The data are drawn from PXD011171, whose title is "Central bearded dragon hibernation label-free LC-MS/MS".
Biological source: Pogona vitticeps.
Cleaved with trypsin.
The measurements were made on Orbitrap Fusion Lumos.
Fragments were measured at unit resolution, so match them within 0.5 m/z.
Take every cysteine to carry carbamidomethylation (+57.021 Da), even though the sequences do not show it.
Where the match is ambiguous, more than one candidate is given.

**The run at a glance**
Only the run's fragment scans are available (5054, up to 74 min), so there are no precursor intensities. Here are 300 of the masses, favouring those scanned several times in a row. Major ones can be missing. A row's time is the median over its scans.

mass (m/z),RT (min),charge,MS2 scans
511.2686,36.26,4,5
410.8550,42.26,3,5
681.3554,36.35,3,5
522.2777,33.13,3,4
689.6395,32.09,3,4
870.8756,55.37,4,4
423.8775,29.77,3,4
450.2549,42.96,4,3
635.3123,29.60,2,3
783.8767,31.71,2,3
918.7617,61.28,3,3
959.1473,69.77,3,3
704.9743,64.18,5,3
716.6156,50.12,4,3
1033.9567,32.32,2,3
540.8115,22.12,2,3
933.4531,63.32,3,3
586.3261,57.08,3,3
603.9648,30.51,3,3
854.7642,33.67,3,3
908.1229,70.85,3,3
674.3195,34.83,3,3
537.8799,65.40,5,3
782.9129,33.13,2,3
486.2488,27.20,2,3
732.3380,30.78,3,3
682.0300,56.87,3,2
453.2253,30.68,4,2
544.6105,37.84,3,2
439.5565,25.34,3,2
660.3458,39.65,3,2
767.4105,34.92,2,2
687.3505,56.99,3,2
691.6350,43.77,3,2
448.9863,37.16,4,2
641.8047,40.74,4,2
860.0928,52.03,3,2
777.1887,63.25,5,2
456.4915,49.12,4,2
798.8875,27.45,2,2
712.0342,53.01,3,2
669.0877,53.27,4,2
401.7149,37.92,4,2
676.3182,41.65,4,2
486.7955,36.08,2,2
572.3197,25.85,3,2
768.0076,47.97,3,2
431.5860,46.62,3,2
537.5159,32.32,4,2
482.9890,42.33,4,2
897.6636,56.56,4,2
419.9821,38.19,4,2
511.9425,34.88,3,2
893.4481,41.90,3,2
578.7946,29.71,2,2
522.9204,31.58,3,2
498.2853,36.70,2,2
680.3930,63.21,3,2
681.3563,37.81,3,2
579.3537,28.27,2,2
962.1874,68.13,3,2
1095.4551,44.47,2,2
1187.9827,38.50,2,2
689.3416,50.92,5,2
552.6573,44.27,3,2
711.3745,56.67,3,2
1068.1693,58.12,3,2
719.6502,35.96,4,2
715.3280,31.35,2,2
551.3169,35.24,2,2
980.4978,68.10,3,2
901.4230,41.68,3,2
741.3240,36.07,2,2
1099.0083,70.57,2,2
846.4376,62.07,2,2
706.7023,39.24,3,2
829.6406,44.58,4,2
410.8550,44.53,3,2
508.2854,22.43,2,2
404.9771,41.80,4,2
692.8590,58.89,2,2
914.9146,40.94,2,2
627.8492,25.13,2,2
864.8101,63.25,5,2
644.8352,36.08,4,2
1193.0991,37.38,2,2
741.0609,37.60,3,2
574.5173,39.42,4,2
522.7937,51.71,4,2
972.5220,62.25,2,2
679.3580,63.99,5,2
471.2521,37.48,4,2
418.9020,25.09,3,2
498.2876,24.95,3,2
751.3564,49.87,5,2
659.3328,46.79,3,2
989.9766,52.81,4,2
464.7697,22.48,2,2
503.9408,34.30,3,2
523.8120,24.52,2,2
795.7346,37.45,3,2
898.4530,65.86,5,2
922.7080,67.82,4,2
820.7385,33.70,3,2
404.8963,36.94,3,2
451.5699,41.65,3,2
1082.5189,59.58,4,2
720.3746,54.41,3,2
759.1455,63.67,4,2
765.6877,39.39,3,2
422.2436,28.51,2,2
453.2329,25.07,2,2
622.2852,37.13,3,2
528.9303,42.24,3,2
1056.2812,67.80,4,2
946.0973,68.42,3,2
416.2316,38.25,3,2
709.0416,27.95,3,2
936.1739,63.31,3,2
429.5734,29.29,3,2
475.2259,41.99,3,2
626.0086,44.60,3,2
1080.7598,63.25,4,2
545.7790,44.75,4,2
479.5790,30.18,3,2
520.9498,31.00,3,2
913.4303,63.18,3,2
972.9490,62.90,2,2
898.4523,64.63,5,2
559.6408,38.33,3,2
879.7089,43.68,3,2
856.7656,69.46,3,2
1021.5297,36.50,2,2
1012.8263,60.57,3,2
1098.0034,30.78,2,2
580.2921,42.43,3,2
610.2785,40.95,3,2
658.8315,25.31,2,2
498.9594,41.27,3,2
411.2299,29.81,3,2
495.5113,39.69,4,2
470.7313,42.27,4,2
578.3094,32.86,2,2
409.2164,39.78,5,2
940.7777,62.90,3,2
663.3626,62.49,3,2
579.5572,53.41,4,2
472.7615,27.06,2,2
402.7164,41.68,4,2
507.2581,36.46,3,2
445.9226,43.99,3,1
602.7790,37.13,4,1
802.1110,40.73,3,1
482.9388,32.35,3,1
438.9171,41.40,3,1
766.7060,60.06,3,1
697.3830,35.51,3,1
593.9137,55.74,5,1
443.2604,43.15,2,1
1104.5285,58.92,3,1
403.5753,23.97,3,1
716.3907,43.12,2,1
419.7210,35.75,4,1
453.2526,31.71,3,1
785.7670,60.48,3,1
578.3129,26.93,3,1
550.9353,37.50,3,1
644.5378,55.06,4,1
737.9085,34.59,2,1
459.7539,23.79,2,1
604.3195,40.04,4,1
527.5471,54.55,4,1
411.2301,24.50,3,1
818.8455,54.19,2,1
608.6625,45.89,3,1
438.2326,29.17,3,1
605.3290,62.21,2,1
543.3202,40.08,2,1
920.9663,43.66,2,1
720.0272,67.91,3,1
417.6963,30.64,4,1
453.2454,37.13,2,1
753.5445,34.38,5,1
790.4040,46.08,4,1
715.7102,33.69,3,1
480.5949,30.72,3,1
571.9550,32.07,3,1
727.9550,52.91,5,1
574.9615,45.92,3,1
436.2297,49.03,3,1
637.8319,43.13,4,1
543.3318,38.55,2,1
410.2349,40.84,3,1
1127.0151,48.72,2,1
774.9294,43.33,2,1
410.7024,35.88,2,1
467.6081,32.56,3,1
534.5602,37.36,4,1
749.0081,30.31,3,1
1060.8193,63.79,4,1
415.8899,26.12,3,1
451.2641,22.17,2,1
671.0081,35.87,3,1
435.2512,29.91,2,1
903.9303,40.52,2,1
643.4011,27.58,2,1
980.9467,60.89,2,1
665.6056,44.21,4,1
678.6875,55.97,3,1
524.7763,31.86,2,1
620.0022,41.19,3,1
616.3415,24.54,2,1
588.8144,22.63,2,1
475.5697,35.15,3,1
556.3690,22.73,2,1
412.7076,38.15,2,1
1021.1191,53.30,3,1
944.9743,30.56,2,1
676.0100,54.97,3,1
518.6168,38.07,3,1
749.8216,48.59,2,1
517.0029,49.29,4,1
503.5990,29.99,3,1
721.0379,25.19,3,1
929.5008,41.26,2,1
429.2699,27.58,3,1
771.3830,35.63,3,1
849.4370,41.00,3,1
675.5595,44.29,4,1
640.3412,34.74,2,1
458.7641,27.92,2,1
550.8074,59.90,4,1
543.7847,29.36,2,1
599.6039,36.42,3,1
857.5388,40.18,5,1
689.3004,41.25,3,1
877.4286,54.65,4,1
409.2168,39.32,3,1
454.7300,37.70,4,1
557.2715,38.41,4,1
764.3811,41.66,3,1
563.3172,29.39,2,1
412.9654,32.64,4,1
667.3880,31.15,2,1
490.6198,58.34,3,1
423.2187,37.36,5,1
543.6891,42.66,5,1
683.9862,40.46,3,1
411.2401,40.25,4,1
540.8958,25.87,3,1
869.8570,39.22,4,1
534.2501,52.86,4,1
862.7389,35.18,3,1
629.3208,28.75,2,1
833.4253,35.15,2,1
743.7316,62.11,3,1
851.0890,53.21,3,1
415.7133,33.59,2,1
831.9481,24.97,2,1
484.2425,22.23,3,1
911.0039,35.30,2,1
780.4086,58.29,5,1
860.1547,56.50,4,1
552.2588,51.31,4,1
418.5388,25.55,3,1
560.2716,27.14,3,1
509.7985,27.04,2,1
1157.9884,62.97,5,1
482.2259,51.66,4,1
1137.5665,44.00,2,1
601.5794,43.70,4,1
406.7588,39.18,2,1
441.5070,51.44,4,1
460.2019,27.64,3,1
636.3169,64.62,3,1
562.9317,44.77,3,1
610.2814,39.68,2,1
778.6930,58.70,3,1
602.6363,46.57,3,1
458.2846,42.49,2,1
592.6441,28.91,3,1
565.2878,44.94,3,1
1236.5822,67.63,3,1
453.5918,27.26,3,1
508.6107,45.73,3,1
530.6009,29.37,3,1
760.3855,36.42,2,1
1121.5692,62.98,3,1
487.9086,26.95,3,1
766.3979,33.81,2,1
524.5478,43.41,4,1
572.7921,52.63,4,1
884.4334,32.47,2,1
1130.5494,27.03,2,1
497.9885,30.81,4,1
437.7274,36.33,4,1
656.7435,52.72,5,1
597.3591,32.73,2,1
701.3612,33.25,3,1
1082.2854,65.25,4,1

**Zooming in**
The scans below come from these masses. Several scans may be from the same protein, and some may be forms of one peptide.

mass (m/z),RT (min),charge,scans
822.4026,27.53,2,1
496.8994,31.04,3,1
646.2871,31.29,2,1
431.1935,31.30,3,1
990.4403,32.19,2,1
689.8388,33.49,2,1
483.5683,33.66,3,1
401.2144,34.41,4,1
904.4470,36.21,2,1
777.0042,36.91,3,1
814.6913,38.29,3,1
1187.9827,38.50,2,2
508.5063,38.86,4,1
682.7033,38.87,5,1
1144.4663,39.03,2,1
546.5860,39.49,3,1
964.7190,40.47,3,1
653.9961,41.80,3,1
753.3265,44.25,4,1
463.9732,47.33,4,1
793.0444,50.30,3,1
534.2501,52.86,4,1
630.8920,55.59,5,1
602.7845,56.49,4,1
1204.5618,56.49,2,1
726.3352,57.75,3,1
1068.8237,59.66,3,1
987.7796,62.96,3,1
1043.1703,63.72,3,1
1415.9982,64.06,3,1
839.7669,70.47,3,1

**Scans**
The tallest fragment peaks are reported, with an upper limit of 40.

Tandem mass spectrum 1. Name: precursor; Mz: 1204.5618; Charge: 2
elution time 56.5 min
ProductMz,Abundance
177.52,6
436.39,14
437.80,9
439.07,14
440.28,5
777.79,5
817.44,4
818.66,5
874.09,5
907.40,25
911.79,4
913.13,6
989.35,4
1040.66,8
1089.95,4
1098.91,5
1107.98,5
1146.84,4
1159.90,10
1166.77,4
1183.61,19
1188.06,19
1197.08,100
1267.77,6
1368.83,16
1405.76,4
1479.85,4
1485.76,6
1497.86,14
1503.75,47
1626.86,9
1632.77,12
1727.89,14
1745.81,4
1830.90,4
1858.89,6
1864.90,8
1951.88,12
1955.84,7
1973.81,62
Interpreted peaks:
mz,ion
439.07,b_4-H2O
911.79,b_8
1040.66,b_9
1267.77,y_10
1368.83,y_11
1479.85,y_12-H2O
1485.76,b_13-H2O
1497.86,y_12
1503.75,b_13
1626.86,y_13
1632.77,b_14
1727.89,y_14
1745.81,b_15
1830.90,a_16
1858.89,b_16
1864.90,y_15
1951.88,y_16
1955.84,b_17-H2O
1973.81,b_17
First choice: VNSRSHTEETCSDELIDFLR (prob. 0.99)
Protein: Cytochrome b-c1 complex subunit 6 (UQCRH, A0ABM5G7Q4)

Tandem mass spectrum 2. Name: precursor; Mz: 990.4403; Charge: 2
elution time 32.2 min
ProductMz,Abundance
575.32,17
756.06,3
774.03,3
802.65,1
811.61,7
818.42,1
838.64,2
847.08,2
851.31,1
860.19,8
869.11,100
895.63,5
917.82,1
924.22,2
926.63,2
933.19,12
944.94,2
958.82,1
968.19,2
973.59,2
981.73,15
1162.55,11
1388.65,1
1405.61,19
Interpreted peaks: -
First choice: unassigned

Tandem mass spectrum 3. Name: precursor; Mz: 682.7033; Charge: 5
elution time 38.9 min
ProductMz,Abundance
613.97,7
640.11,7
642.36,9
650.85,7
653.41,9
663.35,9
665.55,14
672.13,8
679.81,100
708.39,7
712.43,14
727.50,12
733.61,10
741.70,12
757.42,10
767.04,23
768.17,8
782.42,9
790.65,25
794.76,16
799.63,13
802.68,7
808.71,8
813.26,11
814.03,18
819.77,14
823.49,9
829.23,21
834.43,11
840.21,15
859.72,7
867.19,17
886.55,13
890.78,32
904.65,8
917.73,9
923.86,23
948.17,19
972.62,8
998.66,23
Interpreted peaks:
mz,ion
642.36,b_6
890.78,y_23 3+
904.65,y_15 2+
948.17,y_16 2+
998.66,y_17 2+
First choice: CGETGHVAINCSKTSEVNCYRCGESGHLAR (prob. 0.90)
Protein: CCHC-type zinc finger nucleic acid binding protein (CNBP, A0A6J0UBS2)

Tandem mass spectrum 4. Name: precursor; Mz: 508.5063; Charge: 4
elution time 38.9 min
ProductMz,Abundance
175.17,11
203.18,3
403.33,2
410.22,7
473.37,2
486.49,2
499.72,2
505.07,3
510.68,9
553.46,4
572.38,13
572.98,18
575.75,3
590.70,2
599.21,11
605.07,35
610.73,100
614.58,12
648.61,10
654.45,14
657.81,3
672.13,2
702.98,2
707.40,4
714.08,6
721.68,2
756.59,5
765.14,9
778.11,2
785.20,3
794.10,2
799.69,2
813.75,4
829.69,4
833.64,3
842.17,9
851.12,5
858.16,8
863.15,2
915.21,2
Interpreted peaks:
mz,ion
175.17,a_2
203.18,b_2
510.68,y_14 3+
553.46,y_15 3+
572.38,y_16 3+ or b_6-H2O
599.21,y_6-H2O
610.73,y_17 3+
614.58,y_11 2+
654.45,y_18 3+
721.68,y_13 2+
765.14,y_14 2+
829.69,y_15 2+
858.16,y_16 2+
915.21,y_17 2+
First choice: AMNGESVDGRQIRVDQAGK (prob. 0.99)
Protein: Cold-inducible RNA-binding protein-like (LOC110081132, A0A6J0U042)

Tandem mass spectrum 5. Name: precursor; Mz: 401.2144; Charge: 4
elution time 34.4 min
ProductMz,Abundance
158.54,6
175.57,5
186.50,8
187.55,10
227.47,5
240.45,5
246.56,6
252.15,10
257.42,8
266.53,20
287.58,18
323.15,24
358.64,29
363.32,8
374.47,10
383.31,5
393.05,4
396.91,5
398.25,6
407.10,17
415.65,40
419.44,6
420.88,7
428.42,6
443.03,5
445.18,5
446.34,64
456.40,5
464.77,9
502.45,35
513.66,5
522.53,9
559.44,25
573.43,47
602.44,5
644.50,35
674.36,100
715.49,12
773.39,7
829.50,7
Interpreted peaks:
mz,ion
252.15,y_5 2+
287.58,y_6 2+
323.15,y_7 2+
358.64,y_8 2+
374.47,y_3
396.91,precursor-H2O 4+
415.65,y_9 2+
446.34,b_4
464.77,y_10 2+
502.45,y_5
522.53,y_11 2+
559.44,b_5
573.43,y_6
644.50,y_7
674.36,b_6
715.49,y_8
773.39,b_7
829.50,y_9
First choice: SRSDIDVNAAAGAKAR (prob. 0.99)
Protein: CLIP-associating protein 2 isoform X1 (CLASP2, A0ABM5GQP6)

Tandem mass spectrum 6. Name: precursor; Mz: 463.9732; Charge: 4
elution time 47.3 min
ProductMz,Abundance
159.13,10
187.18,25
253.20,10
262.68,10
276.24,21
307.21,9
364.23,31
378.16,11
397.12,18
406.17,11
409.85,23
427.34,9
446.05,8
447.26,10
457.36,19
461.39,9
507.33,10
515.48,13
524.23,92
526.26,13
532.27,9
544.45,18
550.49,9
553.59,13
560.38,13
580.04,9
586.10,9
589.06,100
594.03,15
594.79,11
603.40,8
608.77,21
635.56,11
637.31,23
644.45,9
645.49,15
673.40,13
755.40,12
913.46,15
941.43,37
Interpreted peaks:
mz,ion
159.13,W immonium
187.18,b_3 2+
262.68,y_4 2+
276.24,b_2
307.21,y_2
364.23,y_3
524.23,y_4
608.77,b_10 2+
637.31,y_5
941.43,b_8-H2O
First choice: FKPEEAKEAWLCGCK (prob. 0.99)
Protein: CDGSH iron-sulfur domain-containing protein 3, mitochondrial (CISD3, A0A6J0T2S2)

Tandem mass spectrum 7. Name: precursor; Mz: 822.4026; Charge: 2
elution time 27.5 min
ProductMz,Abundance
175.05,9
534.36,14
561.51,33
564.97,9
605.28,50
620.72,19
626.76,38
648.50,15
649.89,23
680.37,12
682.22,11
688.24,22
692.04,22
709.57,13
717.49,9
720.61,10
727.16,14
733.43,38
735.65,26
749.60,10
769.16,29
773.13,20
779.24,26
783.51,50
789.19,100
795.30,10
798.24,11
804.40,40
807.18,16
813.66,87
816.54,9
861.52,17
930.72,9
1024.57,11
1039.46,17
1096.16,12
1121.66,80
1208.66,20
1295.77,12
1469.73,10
Interpreted peaks:
mz,ion
175.05,b_2 or y_1
534.36,y_5
561.51,y_10 2+
605.28,y_6
648.50,y_12 2+
692.04,y_13 2+
733.43,y_7
735.65,y_14 2+ or b_15 2+
779.24,y_15 2+
783.51,b_8
813.66,precursor-H2O 2+
861.52,y_8
1024.57,y_9
1039.46,b_10
1121.66,y_10
1208.66,y_11
1295.77,y_12
1469.73,y_14 or b_15
First choice: SSSSSSPYKKASSQGR (prob. 0.99)
Protein: Protein FAM163B (FAM163B, A0A6J0V8S1)

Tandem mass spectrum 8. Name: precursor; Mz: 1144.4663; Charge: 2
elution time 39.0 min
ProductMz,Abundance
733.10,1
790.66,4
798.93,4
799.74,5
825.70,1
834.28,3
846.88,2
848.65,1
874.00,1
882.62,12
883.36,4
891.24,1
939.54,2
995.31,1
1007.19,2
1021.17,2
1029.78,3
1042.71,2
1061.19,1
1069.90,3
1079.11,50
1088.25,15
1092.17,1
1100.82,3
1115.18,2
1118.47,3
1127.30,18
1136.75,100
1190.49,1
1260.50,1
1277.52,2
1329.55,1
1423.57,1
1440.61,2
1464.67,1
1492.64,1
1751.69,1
Interpreted peaks:
mz,ion
798.93,y_13 2+
882.62,b_16 2+
1127.30,a_11
First choice: NQGGYGDRYSGSSYRDNYDN (prob. 0.99)
Protein: Cold-inducible RNA-binding protein-like (LOC110081132, A0A6J0U042)

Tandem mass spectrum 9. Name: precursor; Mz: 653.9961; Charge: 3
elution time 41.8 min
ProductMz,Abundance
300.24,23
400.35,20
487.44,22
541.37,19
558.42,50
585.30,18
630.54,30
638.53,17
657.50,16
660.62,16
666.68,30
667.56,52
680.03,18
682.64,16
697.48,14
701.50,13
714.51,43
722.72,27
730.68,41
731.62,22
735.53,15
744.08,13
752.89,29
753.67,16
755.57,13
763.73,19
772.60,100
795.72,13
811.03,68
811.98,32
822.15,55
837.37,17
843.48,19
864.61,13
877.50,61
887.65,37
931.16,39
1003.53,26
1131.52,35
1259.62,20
Interpreted peaks:
mz,ion
300.24,b_3-H2O
400.35,y_4
487.44,y_5
541.37,y_6-NH3
558.42,y_6
585.30,b_6-NH3
630.54,y_12 2+
657.50,y_7
680.03,y_13 2+
697.48,y_8-NH3
701.50,b_7
714.51,y_8
744.08,y_14 2+
772.60,y_15 2+
822.15,y_16 2+
843.48,y_9
887.65,y_17 2+
931.16,y_18 2+
1003.53,y_10
1131.52,y_11
1259.62,y_12
First choice: VSMVGQVKQCEGVASPGAR (prob. 0.99)
Protein: Protein phosphatase methylesterase 1 (PPME1, A0ABM5FVW3)

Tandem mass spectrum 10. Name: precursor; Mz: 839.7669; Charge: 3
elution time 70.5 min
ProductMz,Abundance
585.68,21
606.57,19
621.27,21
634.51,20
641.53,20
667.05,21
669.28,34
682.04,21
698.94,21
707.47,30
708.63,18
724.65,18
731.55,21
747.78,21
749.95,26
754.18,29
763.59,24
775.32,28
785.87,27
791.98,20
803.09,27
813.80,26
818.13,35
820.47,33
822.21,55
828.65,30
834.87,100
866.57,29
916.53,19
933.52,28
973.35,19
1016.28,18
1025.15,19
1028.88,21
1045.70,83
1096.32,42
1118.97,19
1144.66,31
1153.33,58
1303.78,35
Interpreted peaks:
mz,ion
634.51,b_13-H2O 2+
669.28,b_7-H2O
707.47,y_6
708.63,y_6 M+1
820.47,y_7
866.57,y_16 2+
933.52,y_8
973.35,y_18 2+
1045.70,y_20 2+
1096.32,y_21 2+
1153.33,y_22 2+
1303.78,y_12
First choice: VLNTGSDVEEAVADALLLGDMRTK (prob. 0.90)
Protein: CLIP-associating protein 2 isoform X1 (CLASP2, A0ABM5GQP6)

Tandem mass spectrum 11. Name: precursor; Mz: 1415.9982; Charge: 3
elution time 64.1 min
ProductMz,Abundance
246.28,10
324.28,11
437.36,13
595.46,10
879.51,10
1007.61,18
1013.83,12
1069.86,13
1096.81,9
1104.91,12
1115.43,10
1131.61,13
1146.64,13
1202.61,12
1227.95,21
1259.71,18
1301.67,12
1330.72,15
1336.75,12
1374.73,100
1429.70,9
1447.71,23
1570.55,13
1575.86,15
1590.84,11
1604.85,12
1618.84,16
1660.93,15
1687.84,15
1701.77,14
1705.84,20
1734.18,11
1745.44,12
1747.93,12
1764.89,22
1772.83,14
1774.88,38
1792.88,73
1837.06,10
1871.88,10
Interpreted peaks:
mz,ion
246.28,y_2
1115.43,b_20 2+
1146.64,b_10
1227.95,y_23 2+
1259.71,b_11
1374.73,b_12
1429.70,y_14-H2O
1447.71,y_14
1570.55,b_28 2+
1575.86,y_15
1590.84,a_14
1604.85,b_29-H2O 2+
1618.84,b_14
1687.84,b_15-H2O
1705.84,b_15
1734.18,y_32 2+
1764.89,a_16
1774.88,b_16-H2O
1792.88,b_16
1837.06,b_34 2+
1871.88,y_34 2+ or b_17-H2O
First choice: TSEDAFEPLRIDPFSSPPELPDVMKPQDSSSSANEQAVQ (prob. 0.90)
Protein: Elongin-B (ELOB, A0A6J0V035)

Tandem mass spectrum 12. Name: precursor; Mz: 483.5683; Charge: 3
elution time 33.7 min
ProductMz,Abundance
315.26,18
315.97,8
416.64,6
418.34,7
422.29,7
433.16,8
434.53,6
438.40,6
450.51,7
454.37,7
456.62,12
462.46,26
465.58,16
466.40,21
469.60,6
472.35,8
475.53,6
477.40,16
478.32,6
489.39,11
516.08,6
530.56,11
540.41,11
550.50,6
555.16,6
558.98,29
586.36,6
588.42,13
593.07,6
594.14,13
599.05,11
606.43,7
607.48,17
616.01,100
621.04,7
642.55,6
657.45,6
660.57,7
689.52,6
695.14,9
Interpreted peaks:
mz,ion
315.26,y_5 2+ or b_3-H2O
422.29,y_7 2+
465.58,y_8 2+
530.56,y_9 2+
558.98,y_10 2+
616.01,y_11 2+
689.52,y_12 2+
First choice: AM[+15.9949]NGESVDGRQIR (prob. 0.99)
Protein: RNA-binding protein 3 (LOC110081131, A0A6J0TXJ0)

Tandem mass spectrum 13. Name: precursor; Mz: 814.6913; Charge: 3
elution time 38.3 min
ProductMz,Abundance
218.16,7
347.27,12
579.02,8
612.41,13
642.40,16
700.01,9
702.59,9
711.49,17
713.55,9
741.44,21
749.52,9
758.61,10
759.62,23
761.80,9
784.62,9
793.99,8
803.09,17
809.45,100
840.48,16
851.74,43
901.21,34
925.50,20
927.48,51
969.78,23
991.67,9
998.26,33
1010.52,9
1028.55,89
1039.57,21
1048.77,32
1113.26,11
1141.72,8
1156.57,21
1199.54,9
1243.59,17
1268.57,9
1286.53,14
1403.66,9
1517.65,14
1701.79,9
Interpreted peaks:
mz,ion
218.16,b_2
347.27,b_3
579.02,y_9 2+
612.41,y_4
642.40,b_6
702.59,y_11 2+ or b_19 3+
711.49,y_5
741.44,b_7
749.52,b_14-H2O 2+
758.61,b_14 2+
759.62,y_12 2+
761.80,y_20 3+
840.48,y_6
851.74,y_14 2+
901.21,y_15 2+
925.50,b_9
927.48,y_7
969.78,y_16 2+
998.26,y_17 2+
1010.52,y_8-H2O
1028.55,y_8
1039.57,b_10
1048.77,y_18 2+
1113.26,y_19 2+
1141.72,y_20 2+
1156.57,y_9
1199.54,b_11
1243.59,y_10
1268.57,b_12-H2O
1286.53,b_12
1403.66,y_11
1517.65,y_12
1701.79,y_14
First choice: CGETGHVAINCSKTSEVNCYR (prob. 0.99)
Protein: CCHC-type zinc finger nucleic acid binding protein (CNBP, A0A6J0UBS2)

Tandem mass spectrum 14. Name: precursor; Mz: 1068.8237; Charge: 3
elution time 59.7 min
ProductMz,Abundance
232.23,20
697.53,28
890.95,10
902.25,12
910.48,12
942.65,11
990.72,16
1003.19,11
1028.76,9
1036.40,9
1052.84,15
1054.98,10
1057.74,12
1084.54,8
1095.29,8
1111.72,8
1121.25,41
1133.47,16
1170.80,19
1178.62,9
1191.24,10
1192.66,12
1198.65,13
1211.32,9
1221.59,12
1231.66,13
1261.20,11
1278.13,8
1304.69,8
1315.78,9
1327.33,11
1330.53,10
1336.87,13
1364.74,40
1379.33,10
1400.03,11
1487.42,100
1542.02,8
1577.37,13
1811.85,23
Interpreted peaks:
mz,ion
232.23,y_2
697.53,y_13 2+
890.95,y_17 2+
1084.54,b_10
1121.25,b_21 2+
1198.65,b_11
1304.69,y_12-H2O
1336.87,b_25 2+
1379.33,y_26 2+
1487.42,b_28 2+
1811.85,b_17
First choice: SRGFGFITFANPENASDAMRAMNGESVDGR (prob. 0.90)
Protein: RNA-binding protein 3 (LOC110081131, A0A6J0TXJ0)

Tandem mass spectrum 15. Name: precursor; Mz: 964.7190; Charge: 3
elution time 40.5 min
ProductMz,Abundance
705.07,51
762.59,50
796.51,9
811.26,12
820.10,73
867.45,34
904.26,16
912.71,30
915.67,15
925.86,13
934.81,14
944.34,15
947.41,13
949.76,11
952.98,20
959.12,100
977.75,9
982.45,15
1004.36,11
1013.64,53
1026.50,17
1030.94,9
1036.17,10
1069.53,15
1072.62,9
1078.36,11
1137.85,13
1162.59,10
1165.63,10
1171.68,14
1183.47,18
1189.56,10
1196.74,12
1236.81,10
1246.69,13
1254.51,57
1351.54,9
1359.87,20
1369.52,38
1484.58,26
Interpreted peaks:
mz,ion
705.07,b_11 2+
762.59,b_12 2+
796.51,y_7
820.10,b_13 2+
867.45,y_8
912.71,b_15 2+ or y_24 3+
959.12,precursor-H2O 3+
982.45,y_9
1013.64,b_17 2+
1026.50,b_8-NH3
1069.53,y_10
1162.59,b_21-H2O 2+
1171.68,b_21 2+
1183.47,y_11
1189.56,b_9-NH3
1254.51,y_12
1369.52,y_13
1484.58,y_14
First choice: RRYESYGMYSDDDANSDASSACSER (prob. 0.90)
Protein: CLIP-associating protein 2 isoform X1 (CLASP2, A0ABM5GQP6)

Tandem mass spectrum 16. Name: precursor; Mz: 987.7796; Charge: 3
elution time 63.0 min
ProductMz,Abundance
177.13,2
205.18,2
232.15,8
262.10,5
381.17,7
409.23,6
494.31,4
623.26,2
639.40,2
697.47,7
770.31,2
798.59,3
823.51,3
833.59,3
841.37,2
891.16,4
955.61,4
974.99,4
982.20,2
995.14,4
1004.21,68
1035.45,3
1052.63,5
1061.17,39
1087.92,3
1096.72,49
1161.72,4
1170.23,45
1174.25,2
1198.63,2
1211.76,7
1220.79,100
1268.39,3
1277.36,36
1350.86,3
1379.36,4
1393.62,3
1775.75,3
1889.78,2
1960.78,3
Relative to scan 14, this peptide measures about 243.13 Da lighter. Recurring here: that scan's y_2, y_13 2+, y_17 2+ and y_26 2+. Shifted by that mass: scan 14's b_10 to 841.37 (b_8 here).
Interpreted peaks:
mz,ion
177.13,a_2
205.18,b_2
232.15,y_2
262.10,b_3
381.17,a_4
409.23,b_4
494.31,a_5
623.26,b_6
697.47,y_13 2+
770.31,b_7
798.59,y_15 2+
823.51,b_8-H2O
833.59,y_8
841.37,b_8
891.16,y_17 2+
995.14,y_19-H2O 2+
1004.21,y_19 2+
1035.45,y_10
1052.63,b_10
1061.17,y_20 2+
1096.72,y_21 2+
1170.23,y_22 2+
1211.76,y_23-H2O 2+
1220.79,y_23 2+
1277.36,y_24 2+
1350.86,y_25 2+
1379.36,y_26 2+
1393.62,y_13
First choice: GFGFITFANPENASDAMRAMNGESVDGR (prob. 0.99)
Protein: RNA-binding protein 3 (LOC110081131, A0A6J0TXJ0)

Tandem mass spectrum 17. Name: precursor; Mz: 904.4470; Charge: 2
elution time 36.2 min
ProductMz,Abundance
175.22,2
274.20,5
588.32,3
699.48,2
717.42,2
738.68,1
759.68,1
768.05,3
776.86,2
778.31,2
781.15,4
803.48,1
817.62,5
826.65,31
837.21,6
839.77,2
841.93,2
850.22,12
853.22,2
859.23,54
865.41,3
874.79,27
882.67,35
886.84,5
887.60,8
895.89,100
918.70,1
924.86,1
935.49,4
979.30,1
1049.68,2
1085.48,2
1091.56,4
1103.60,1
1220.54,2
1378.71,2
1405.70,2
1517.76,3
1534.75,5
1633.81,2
Interpreted peaks:
mz,ion
175.22,y_1
588.32,y_5
699.48,y_6-H2O
717.42,y_6
817.62,b_13 2+
895.89,precursor-H2O 2+
935.49,b_7
1091.56,b_8
1220.54,b_9
1405.70,b_11
1633.81,b_13
First choice: ICRQFTEREQGEVR (prob. 0.99)
Protein: Ubiquitin carboxyl-terminal hydrolase (UCHL1, A0A6J0T016)

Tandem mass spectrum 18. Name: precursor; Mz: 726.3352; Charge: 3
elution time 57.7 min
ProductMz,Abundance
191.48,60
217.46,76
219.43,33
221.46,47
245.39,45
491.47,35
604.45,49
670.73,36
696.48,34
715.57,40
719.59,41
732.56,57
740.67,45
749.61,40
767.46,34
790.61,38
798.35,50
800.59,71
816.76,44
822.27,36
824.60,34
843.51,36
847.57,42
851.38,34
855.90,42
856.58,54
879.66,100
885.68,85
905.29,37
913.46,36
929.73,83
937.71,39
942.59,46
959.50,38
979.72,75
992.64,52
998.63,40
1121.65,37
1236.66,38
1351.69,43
Interpreted peaks:
mz,ion
491.47,y_4
604.45,y_5
732.56,y_6
798.35,y_13 2+
855.90,y_14 2+
879.66,y_7
929.73,y_15 2+
992.64,y_8
1121.65,y_9
1236.66,y_10
1351.69,y_11
First choice: AFTFDDEDDELFQLKESK (prob. 0.99)
Protein: Spermatogenesis-defective protein 39 homolog (VIPAS39, A0A6J0TR49)

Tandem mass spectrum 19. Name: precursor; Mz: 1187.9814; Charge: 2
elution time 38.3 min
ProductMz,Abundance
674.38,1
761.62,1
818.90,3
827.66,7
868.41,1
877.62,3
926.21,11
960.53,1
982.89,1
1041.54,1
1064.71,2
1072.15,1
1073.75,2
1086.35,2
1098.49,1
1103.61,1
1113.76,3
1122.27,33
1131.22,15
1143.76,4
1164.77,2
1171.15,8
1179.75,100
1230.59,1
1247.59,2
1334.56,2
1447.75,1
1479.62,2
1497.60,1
Interpreted peaks:
mz,ion
827.66,y_14 2+
926.21,b_17 2+
1122.27,b_20 2+
First choice: SQGGYNDRYSSGGSYRDNYDN (prob. 0.99)
Protein: RNA-binding protein 3 (LOC110081131, A0A6J0TXJ0)

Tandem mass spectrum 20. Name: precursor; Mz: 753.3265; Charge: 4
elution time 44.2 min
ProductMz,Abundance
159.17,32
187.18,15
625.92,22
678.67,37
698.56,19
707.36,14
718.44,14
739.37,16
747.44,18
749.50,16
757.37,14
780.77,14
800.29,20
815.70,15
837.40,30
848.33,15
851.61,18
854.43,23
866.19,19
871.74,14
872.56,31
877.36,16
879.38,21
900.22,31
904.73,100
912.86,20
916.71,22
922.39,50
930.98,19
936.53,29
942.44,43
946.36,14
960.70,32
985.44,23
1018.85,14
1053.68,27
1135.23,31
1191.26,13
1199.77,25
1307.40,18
Interpreted peaks:
mz,ion
159.17,W immonium
187.18,b_2
625.92,y_10 2+
739.37,y_6
747.44,y_12 2+
757.37,y_18 3+
800.29,y_19 3+
815.70,y_13 2+
851.61,y_14 2+
854.43,y_7
871.74,y_21 3+ or b_15-H2O 2+
877.36,a_8
916.71,y_15 2+
942.44,y_23 3+
946.36,b_24 3+
960.70,y_16 2+
985.44,y_8
1053.68,y_17 2+
1135.23,y_18 2+
1199.77,y_19 2+
1307.40,y_21 2+
First choice: SVNPSQEYWSMAHKDHKMDTDTSCR (prob. 0.99)
Protein: IQ motif and SEC7 domain-containing protein 1 isoform X1 (IQSEC1, A0ABM5FK67)

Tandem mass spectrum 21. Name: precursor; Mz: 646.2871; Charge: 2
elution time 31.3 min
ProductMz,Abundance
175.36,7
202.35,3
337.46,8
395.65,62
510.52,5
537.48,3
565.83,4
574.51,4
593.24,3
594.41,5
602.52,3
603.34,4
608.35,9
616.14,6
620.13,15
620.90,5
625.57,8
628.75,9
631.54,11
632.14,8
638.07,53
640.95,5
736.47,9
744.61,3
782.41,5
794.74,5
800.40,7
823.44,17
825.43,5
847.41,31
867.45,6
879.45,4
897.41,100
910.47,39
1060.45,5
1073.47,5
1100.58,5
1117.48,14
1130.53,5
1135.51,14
Interpreted peaks:
mz,ion
175.36,y_1
574.51,y_10 2+
608.35,b_7-H2O
736.47,y_6-NH3
782.41,b_8
823.44,y_7-NH3
879.45,b_9-H2O
897.41,b_9
910.47,y_8-NH3
1060.45,b_10
1073.47,y_9-NH3
1100.58,b_11-NH3
1117.48,b_11
1130.53,y_10-NH3
First choice: SGGYSSSRDYGR (prob. 0.99)
Protein: RNA-binding protein 3 (LOC110081131, A0A6J0TXJ0)

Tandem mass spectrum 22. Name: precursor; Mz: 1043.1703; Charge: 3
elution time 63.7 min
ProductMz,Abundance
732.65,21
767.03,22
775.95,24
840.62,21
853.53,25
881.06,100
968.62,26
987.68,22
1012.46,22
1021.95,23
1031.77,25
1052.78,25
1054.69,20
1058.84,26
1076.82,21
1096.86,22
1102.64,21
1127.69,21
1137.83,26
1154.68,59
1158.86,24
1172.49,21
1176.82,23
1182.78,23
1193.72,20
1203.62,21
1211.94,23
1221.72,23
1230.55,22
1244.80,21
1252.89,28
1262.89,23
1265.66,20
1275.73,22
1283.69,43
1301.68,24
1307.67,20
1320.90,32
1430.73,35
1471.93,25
Interpreted peaks:
mz,ion
732.65,b_13 2+
767.03,b_14-H2O 2+
775.95,b_14 2+
840.62,b_15-H2O 2+
853.53,y_7
968.62,y_8
987.68,b_17 2+
1154.68,y_10
1193.72,a_11
1211.94,b_21 2+
1221.72,b_11
1252.89,y_21 2+
1265.66,y_11-H2O
1283.69,y_11
1320.90,y_22 2+
1430.73,y_12
First choice: ALSSQHQARIEIESFFEGEDFSETLTR (prob. 0.90)
Protein: 78 kDa glucose-regulated protein (HSPA5, A0A6J0UEN1)

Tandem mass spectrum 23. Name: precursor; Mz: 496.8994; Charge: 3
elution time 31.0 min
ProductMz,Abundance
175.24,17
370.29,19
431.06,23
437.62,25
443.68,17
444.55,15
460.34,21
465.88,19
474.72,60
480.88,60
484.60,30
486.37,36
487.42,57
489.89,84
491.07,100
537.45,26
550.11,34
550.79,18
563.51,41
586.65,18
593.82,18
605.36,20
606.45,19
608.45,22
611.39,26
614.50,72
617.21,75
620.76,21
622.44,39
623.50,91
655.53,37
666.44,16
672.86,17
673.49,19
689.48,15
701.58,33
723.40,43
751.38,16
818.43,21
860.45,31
Interpreted peaks:
mz,ion
175.24,y_1
431.06,y_8 2+
491.07,precursor-H2O 3+
611.39,b_6-H2O
622.44,b_12 2+
623.50,y_11 2+
666.44,y_6
672.86,y_12 2+
701.58,y_13 2+
723.40,y_7
860.45,y_8
First choice: SGVEQQHGGAYEAR (prob. 0.99)
Protein: RalBP1-associated Eps domain-containing protein 2 isoform X1 (REPS2, A0ABM5FYI2)

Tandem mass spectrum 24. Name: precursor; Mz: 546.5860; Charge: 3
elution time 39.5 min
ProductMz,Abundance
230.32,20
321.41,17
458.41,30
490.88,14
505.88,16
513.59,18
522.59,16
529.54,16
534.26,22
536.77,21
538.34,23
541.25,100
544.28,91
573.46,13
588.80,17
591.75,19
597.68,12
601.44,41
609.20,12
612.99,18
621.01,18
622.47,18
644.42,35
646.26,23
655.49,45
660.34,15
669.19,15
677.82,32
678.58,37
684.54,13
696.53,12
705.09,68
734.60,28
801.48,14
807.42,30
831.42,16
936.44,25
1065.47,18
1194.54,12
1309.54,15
Interpreted peaks:
mz,ion
230.32,b_2
321.41,y_3
458.41,y_4
573.46,b_5
588.80,y_9-H2O 2+
597.68,y_9 2+
644.42,y_5
655.49,y_10 2+
705.09,y_11 2+
807.42,y_6
831.42,b_7
936.44,y_7
1065.47,y_8
1194.54,y_9
1309.54,y_10
First choice: TKVDEEEYWHSSK (prob. 0.99)
Protein: Spermatogenesis-defective protein 39 homolog (VIPAS39, A0A6J0TR49)

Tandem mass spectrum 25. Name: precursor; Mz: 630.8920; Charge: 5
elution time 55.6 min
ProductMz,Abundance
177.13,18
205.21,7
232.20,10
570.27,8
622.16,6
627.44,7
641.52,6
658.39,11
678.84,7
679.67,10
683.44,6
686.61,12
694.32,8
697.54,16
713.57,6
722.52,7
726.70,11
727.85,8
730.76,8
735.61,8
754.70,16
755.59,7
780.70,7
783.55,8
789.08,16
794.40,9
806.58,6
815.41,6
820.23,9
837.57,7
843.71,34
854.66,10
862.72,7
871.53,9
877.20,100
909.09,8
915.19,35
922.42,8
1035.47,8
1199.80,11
Interpreted peaks:
mz,ion
177.13,a_2
205.21,b_2
232.20,y_2
570.27,y_16 3+
627.44,precursor-H2O 5+
697.54,y_13 2+
722.52,b_12 2+
754.70,y_14 2+
789.08,y_21 3+
815.41,y_8-H2O
843.71,y_22 3+
854.66,y_16 2+
877.20,y_23 3+
915.19,b_16 2+
1035.47,y_10
1199.80,b_10
First choice: GFGFITYCRPEDAKDAMRAMNGESVDGR (prob. 0.90)
Protein: Cold-inducible RNA-binding protein-like (LOC110081132, A0A6J0U042)

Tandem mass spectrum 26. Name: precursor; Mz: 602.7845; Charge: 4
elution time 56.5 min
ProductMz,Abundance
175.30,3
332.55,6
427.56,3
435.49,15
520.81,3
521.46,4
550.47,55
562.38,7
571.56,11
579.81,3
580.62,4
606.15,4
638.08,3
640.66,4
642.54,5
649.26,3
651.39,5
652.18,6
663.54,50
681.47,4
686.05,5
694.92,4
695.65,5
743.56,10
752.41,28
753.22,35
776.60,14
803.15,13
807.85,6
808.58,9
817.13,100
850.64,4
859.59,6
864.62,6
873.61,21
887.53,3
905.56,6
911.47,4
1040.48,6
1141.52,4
Interpreted peaks:
mz,ion
175.30,y_1
435.49,y_3
520.81,b_9 2+
550.47,y_4
562.38,b_10-H2O 2+
571.56,b_10 2+
642.54,b_11-H2O 2+
663.54,y_5
681.47,b_6
686.05,b_12-H2O 2+
694.92,b_12 2+
743.56,b_13-H2O 2+
752.41,b_13 2+
776.60,y_6
817.13,b_14 2+
873.61,b_15 2+
887.53,y_7-H2O
905.56,y_7
911.47,b_8
1040.48,b_9
1141.52,b_10
First choice: VNSRSHTEETCSDELIDFLR (prob. 0.99)
Protein: Cytochrome b-c1 complex subunit 6 (UQCRH, A0ABM5G7Q4)

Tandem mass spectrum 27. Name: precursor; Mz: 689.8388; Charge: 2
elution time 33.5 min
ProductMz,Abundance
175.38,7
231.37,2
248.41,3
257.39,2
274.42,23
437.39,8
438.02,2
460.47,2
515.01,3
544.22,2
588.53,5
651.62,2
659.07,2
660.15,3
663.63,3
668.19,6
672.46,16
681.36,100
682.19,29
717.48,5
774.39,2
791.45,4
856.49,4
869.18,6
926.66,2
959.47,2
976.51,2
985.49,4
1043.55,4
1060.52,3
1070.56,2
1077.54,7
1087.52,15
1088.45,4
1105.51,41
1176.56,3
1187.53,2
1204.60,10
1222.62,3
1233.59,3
Relative to scan 17, this peptide measures about 429.22 Da lighter. The peaks in common include scan 17's y_1, y_5 and y_6. Moved by the same mass: scan 17's b_9 to 791.45 (b_6 here), b_11 to 976.51 (b_8 here), b_13 to 1204.60 (b_10 here).
Interpreted peaks:
mz,ion
175.38,y_1
248.41,a_2
274.42,y_2
437.39,y_7 2+
460.47,y_4
588.53,y_5
717.48,y_6
774.39,b_6-NH3
791.45,b_6
856.49,y_7-NH3
959.47,b_8-NH3
976.51,b_8
985.49,y_8-NH3
1077.54,a_9
1087.52,b_9-H2O
1105.51,b_9
1187.53,b_10-NH3
1204.60,b_10
1233.59,y_10-NH3
First choice: QFTEREQGEVR (prob. 0.99)
Protein: Ubiquitin carboxyl-terminal hydrolase (UCHL1, A0A6J0T016)

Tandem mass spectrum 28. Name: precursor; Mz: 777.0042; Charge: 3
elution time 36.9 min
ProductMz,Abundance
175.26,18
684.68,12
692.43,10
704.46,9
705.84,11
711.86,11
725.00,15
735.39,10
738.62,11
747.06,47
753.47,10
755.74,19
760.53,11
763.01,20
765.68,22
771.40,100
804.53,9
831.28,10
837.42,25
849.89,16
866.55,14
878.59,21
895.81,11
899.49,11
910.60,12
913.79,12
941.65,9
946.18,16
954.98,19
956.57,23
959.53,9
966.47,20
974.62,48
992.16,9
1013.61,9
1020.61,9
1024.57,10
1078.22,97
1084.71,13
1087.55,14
Interpreted peaks:
mz,ion
175.26,y_1
735.39,y_7-NH3
747.06,y_13 2+
771.40,precursor-H2O 3+
804.53,y_14 2+
837.42,b_9
866.55,y_8
910.60,b_18 2+
992.16,b_19 2+
1020.61,b_20 2+
1078.22,b_21 2+
First choice: SGGYGGSRDYYGSRNQGGYGDR (prob. 0.90)
Protein: Cold-inducible RNA-binding protein-like (LOC110081132, A0A6J0U042)

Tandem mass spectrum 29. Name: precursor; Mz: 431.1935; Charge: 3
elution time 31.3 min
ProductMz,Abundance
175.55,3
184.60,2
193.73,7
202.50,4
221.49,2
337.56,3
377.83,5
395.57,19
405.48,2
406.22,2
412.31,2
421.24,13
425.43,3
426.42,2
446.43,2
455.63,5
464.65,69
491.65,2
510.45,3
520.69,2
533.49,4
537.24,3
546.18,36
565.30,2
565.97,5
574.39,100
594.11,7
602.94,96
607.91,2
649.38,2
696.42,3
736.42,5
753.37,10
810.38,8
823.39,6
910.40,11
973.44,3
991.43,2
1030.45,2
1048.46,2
Interpreted peaks:
mz,ion
175.55,y_1
202.50,b_3
395.57,y_3
455.63,y_8-H2O 2+
464.65,y_8 2+
510.45,y_4
537.24,y_9-H2O 2+
546.18,y_9 2+
574.39,y_10 2+
594.11,y_11-H2O 2+
602.94,y_11 2+
753.37,y_6
First choice: SGGYSSSRDYGR (prob. 0.99)
Protein: RNA-binding protein 3 (LOC110081131, A0A6J0TXJ0)

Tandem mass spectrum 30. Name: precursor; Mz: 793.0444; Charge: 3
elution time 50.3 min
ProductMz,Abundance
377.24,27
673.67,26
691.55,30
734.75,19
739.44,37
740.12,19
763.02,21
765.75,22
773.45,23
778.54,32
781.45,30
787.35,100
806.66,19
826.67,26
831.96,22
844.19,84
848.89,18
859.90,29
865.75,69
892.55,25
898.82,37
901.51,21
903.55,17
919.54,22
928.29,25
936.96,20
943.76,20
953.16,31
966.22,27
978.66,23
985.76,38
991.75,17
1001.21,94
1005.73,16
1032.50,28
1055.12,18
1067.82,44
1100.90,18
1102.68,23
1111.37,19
Interpreted peaks:
mz,ion
377.24,y_3
673.67,b_11 2+
691.55,y_6
787.35,precursor-H2O 3+
806.66,y_7
844.19,b_14 2+
936.96,y_15 2+
943.76,b_16 2+
1001.21,b_17 2+
1032.50,y_9
1067.82,y_18 2+
First choice: SRGFGFITYCRPEDAKDAMR (prob. 0.90)
Protein: Cold-inducible RNA-binding protein-like (LOC110081132, A0A6J0U042)

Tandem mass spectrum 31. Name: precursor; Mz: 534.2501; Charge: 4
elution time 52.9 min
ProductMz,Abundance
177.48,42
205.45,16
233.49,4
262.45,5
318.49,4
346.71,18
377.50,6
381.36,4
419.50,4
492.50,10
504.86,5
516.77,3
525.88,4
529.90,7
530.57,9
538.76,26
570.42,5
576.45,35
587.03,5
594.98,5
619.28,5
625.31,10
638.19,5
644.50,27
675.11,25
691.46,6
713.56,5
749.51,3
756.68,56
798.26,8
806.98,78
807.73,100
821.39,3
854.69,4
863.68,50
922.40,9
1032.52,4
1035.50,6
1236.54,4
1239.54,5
Interpreted peaks:
mz,ion
177.48,a_2
205.45,b_2
262.45,b_3
377.50,y_3
492.50,y_4
594.98,y_10 2+
625.31,y_15 3+
675.11,y_11 2+
691.46,y_6
713.56,b_12-H2O 2+
756.68,y_12 2+
798.26,y_13-H2O 2+
806.98,y_13 2+
854.69,y_14-H2O 2+
863.68,y_14 2+
First choice: GFGFITYCRPEDAKDAMR (prob. 0.99)
Protein: Cold-inducible RNA-binding protein-like (LOC110081132, A0A6J0U042)

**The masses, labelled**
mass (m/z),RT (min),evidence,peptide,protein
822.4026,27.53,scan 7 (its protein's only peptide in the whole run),SSSSSSPYKKASSQGR,FAM163B (rests on one peptide)
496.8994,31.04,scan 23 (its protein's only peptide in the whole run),SGVEQQHGGAYEAR,REPS2 (rests on one peptide)
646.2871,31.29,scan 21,SGGYSSSRDYGR,RNA-binding protein 3 (A0A6J0TXJ0)
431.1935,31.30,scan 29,SGGYSSSRDYGR,RNA-binding protein 3 (A0A6J0TXJ0)
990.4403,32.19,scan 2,unlabelled,-
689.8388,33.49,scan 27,QFTEREQGEVR,UCHL1
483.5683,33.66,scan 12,AM[+15.9949]NGESVDGRQIR,RNA-binding protein 3 (A0A6J0TXJ0)
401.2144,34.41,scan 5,SRSDIDVNAAAGAKAR,CLASP2
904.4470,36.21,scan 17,ICRQFTEREQGEVR,UCHL1
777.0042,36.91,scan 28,SGGYGGSRDYYGSRNQGGYGDR,Cold-inducible RNA-binding protein-like (A0A6J0U042)
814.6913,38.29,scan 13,CGETGHVAINCSKTSEVNCYR,CNBP
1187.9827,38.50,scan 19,SQGGYNDRYSSGGSYRDNYDN,RNA-binding protein 3 (A0A6J0TXJ0)
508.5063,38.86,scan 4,AMNGESVDGRQIRVDQAGK,Cold-inducible RNA-binding protein-like (A0A6J0U042)
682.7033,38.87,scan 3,CGETGHVAINCSKTSEVNCYRCGESGHLAR,CNBP
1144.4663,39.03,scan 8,NQGGYGDRYSGSSYRDNYDN,Cold-inducible RNA-binding protein-like (A0A6J0U042)
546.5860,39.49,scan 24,TKVDEEEYWHSSK,VIPAS39
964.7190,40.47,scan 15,RRYESYGMYSDDDANSDASSACSER,CLASP2
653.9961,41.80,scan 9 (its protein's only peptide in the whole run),VSMVGQVKQCEGVASPGAR,PPME1 (rests on one peptide)
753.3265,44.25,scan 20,SVNPSQEYWSMAHKDHKMDTDTSCR,IQSEC1
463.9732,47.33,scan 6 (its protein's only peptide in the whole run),FKPEEAKEAWLCGCK,CISD3 (rests on one peptide)
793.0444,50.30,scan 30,SRGFGFITYCRPEDAKDAMR,Cold-inducible RNA-binding protein-like (A0A6J0U042)
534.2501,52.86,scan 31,GFGFITYCRPEDAKDAMR,Cold-inducible RNA-binding protein-like (A0A6J0U042)
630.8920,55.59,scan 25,GFGFITYCRPEDAKDAMRAMNGESVDGR,Cold-inducible RNA-binding protein-like (A0A6J0U042)
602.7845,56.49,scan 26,VNSRSHTEETCSDELIDFLR,UQCRH
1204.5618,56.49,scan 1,VNSRSHTEETCSDELIDFLR,UQCRH
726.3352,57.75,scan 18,AFTFDDEDDELFQLKESK,VIPAS39
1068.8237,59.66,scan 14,SRGFGFITFANPENASDAMRAMNGESVDGR,RNA-binding protein 3 (A0A6J0TXJ0)
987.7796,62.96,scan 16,GFGFITFANPENASDAMRAMNGESVDGR,RNA-binding protein 3 (A0A6J0TXJ0)
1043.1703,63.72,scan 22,ALSSQHQARIEIESFFEGEDFSETLTR,HSPA5
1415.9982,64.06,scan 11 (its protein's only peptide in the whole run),TSEDAFEPLRIDPFSSPPELPDVMKPQDSSSSANEQAVQ,ELOB (rests on one peptide)
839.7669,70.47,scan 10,VLNTGSDVEEAVADALLLGDMRTK,CLASP2

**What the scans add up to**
- Scans 3 and 13: 2 peptides of CCHC-type zinc finger nucleic acid binding protein (CNBP, A0A6J0UBS2). These scans cover residues 134-163 of its 171 residues.
- Scans 4, 8, 25, 28, 30 and 31: 6 peptides of Cold-inducible RNA-binding protein-like (LOC110081132, A0A6J0U042). These scans cover residues 46-84 and 115-148 of its 148 residues.
- Scans 5, 10 and 15: 3 peptides of CLIP-associating protein 2 isoform X1 (CLASP2, A0ABM5GQP6). These scans cover residues 599-614, 822-845 and 851-875 of its 1549 residues.
- Scans 12, 14, 16, 19, 21 and 29: 5 peptides of RNA-binding protein 3 (LOC110081131, A0A6J0TXJ0). These scans cover residues 46-78 and 120-152 of its 152 residues.
- Scans 17 and 27: 2 peptides of Ubiquitin carboxyl-terminal hydrolase (UCHL1, A0A6J0T016). These scans cover residues 201-214 of its 224 residues.
- Scans 18 and 24: 2 peptides of Spermatogenesis-defective protein 39 homolog (VIPAS39, A0A6J0TR49). These scans cover residues 4-16 and 19-36 of its 488 residues.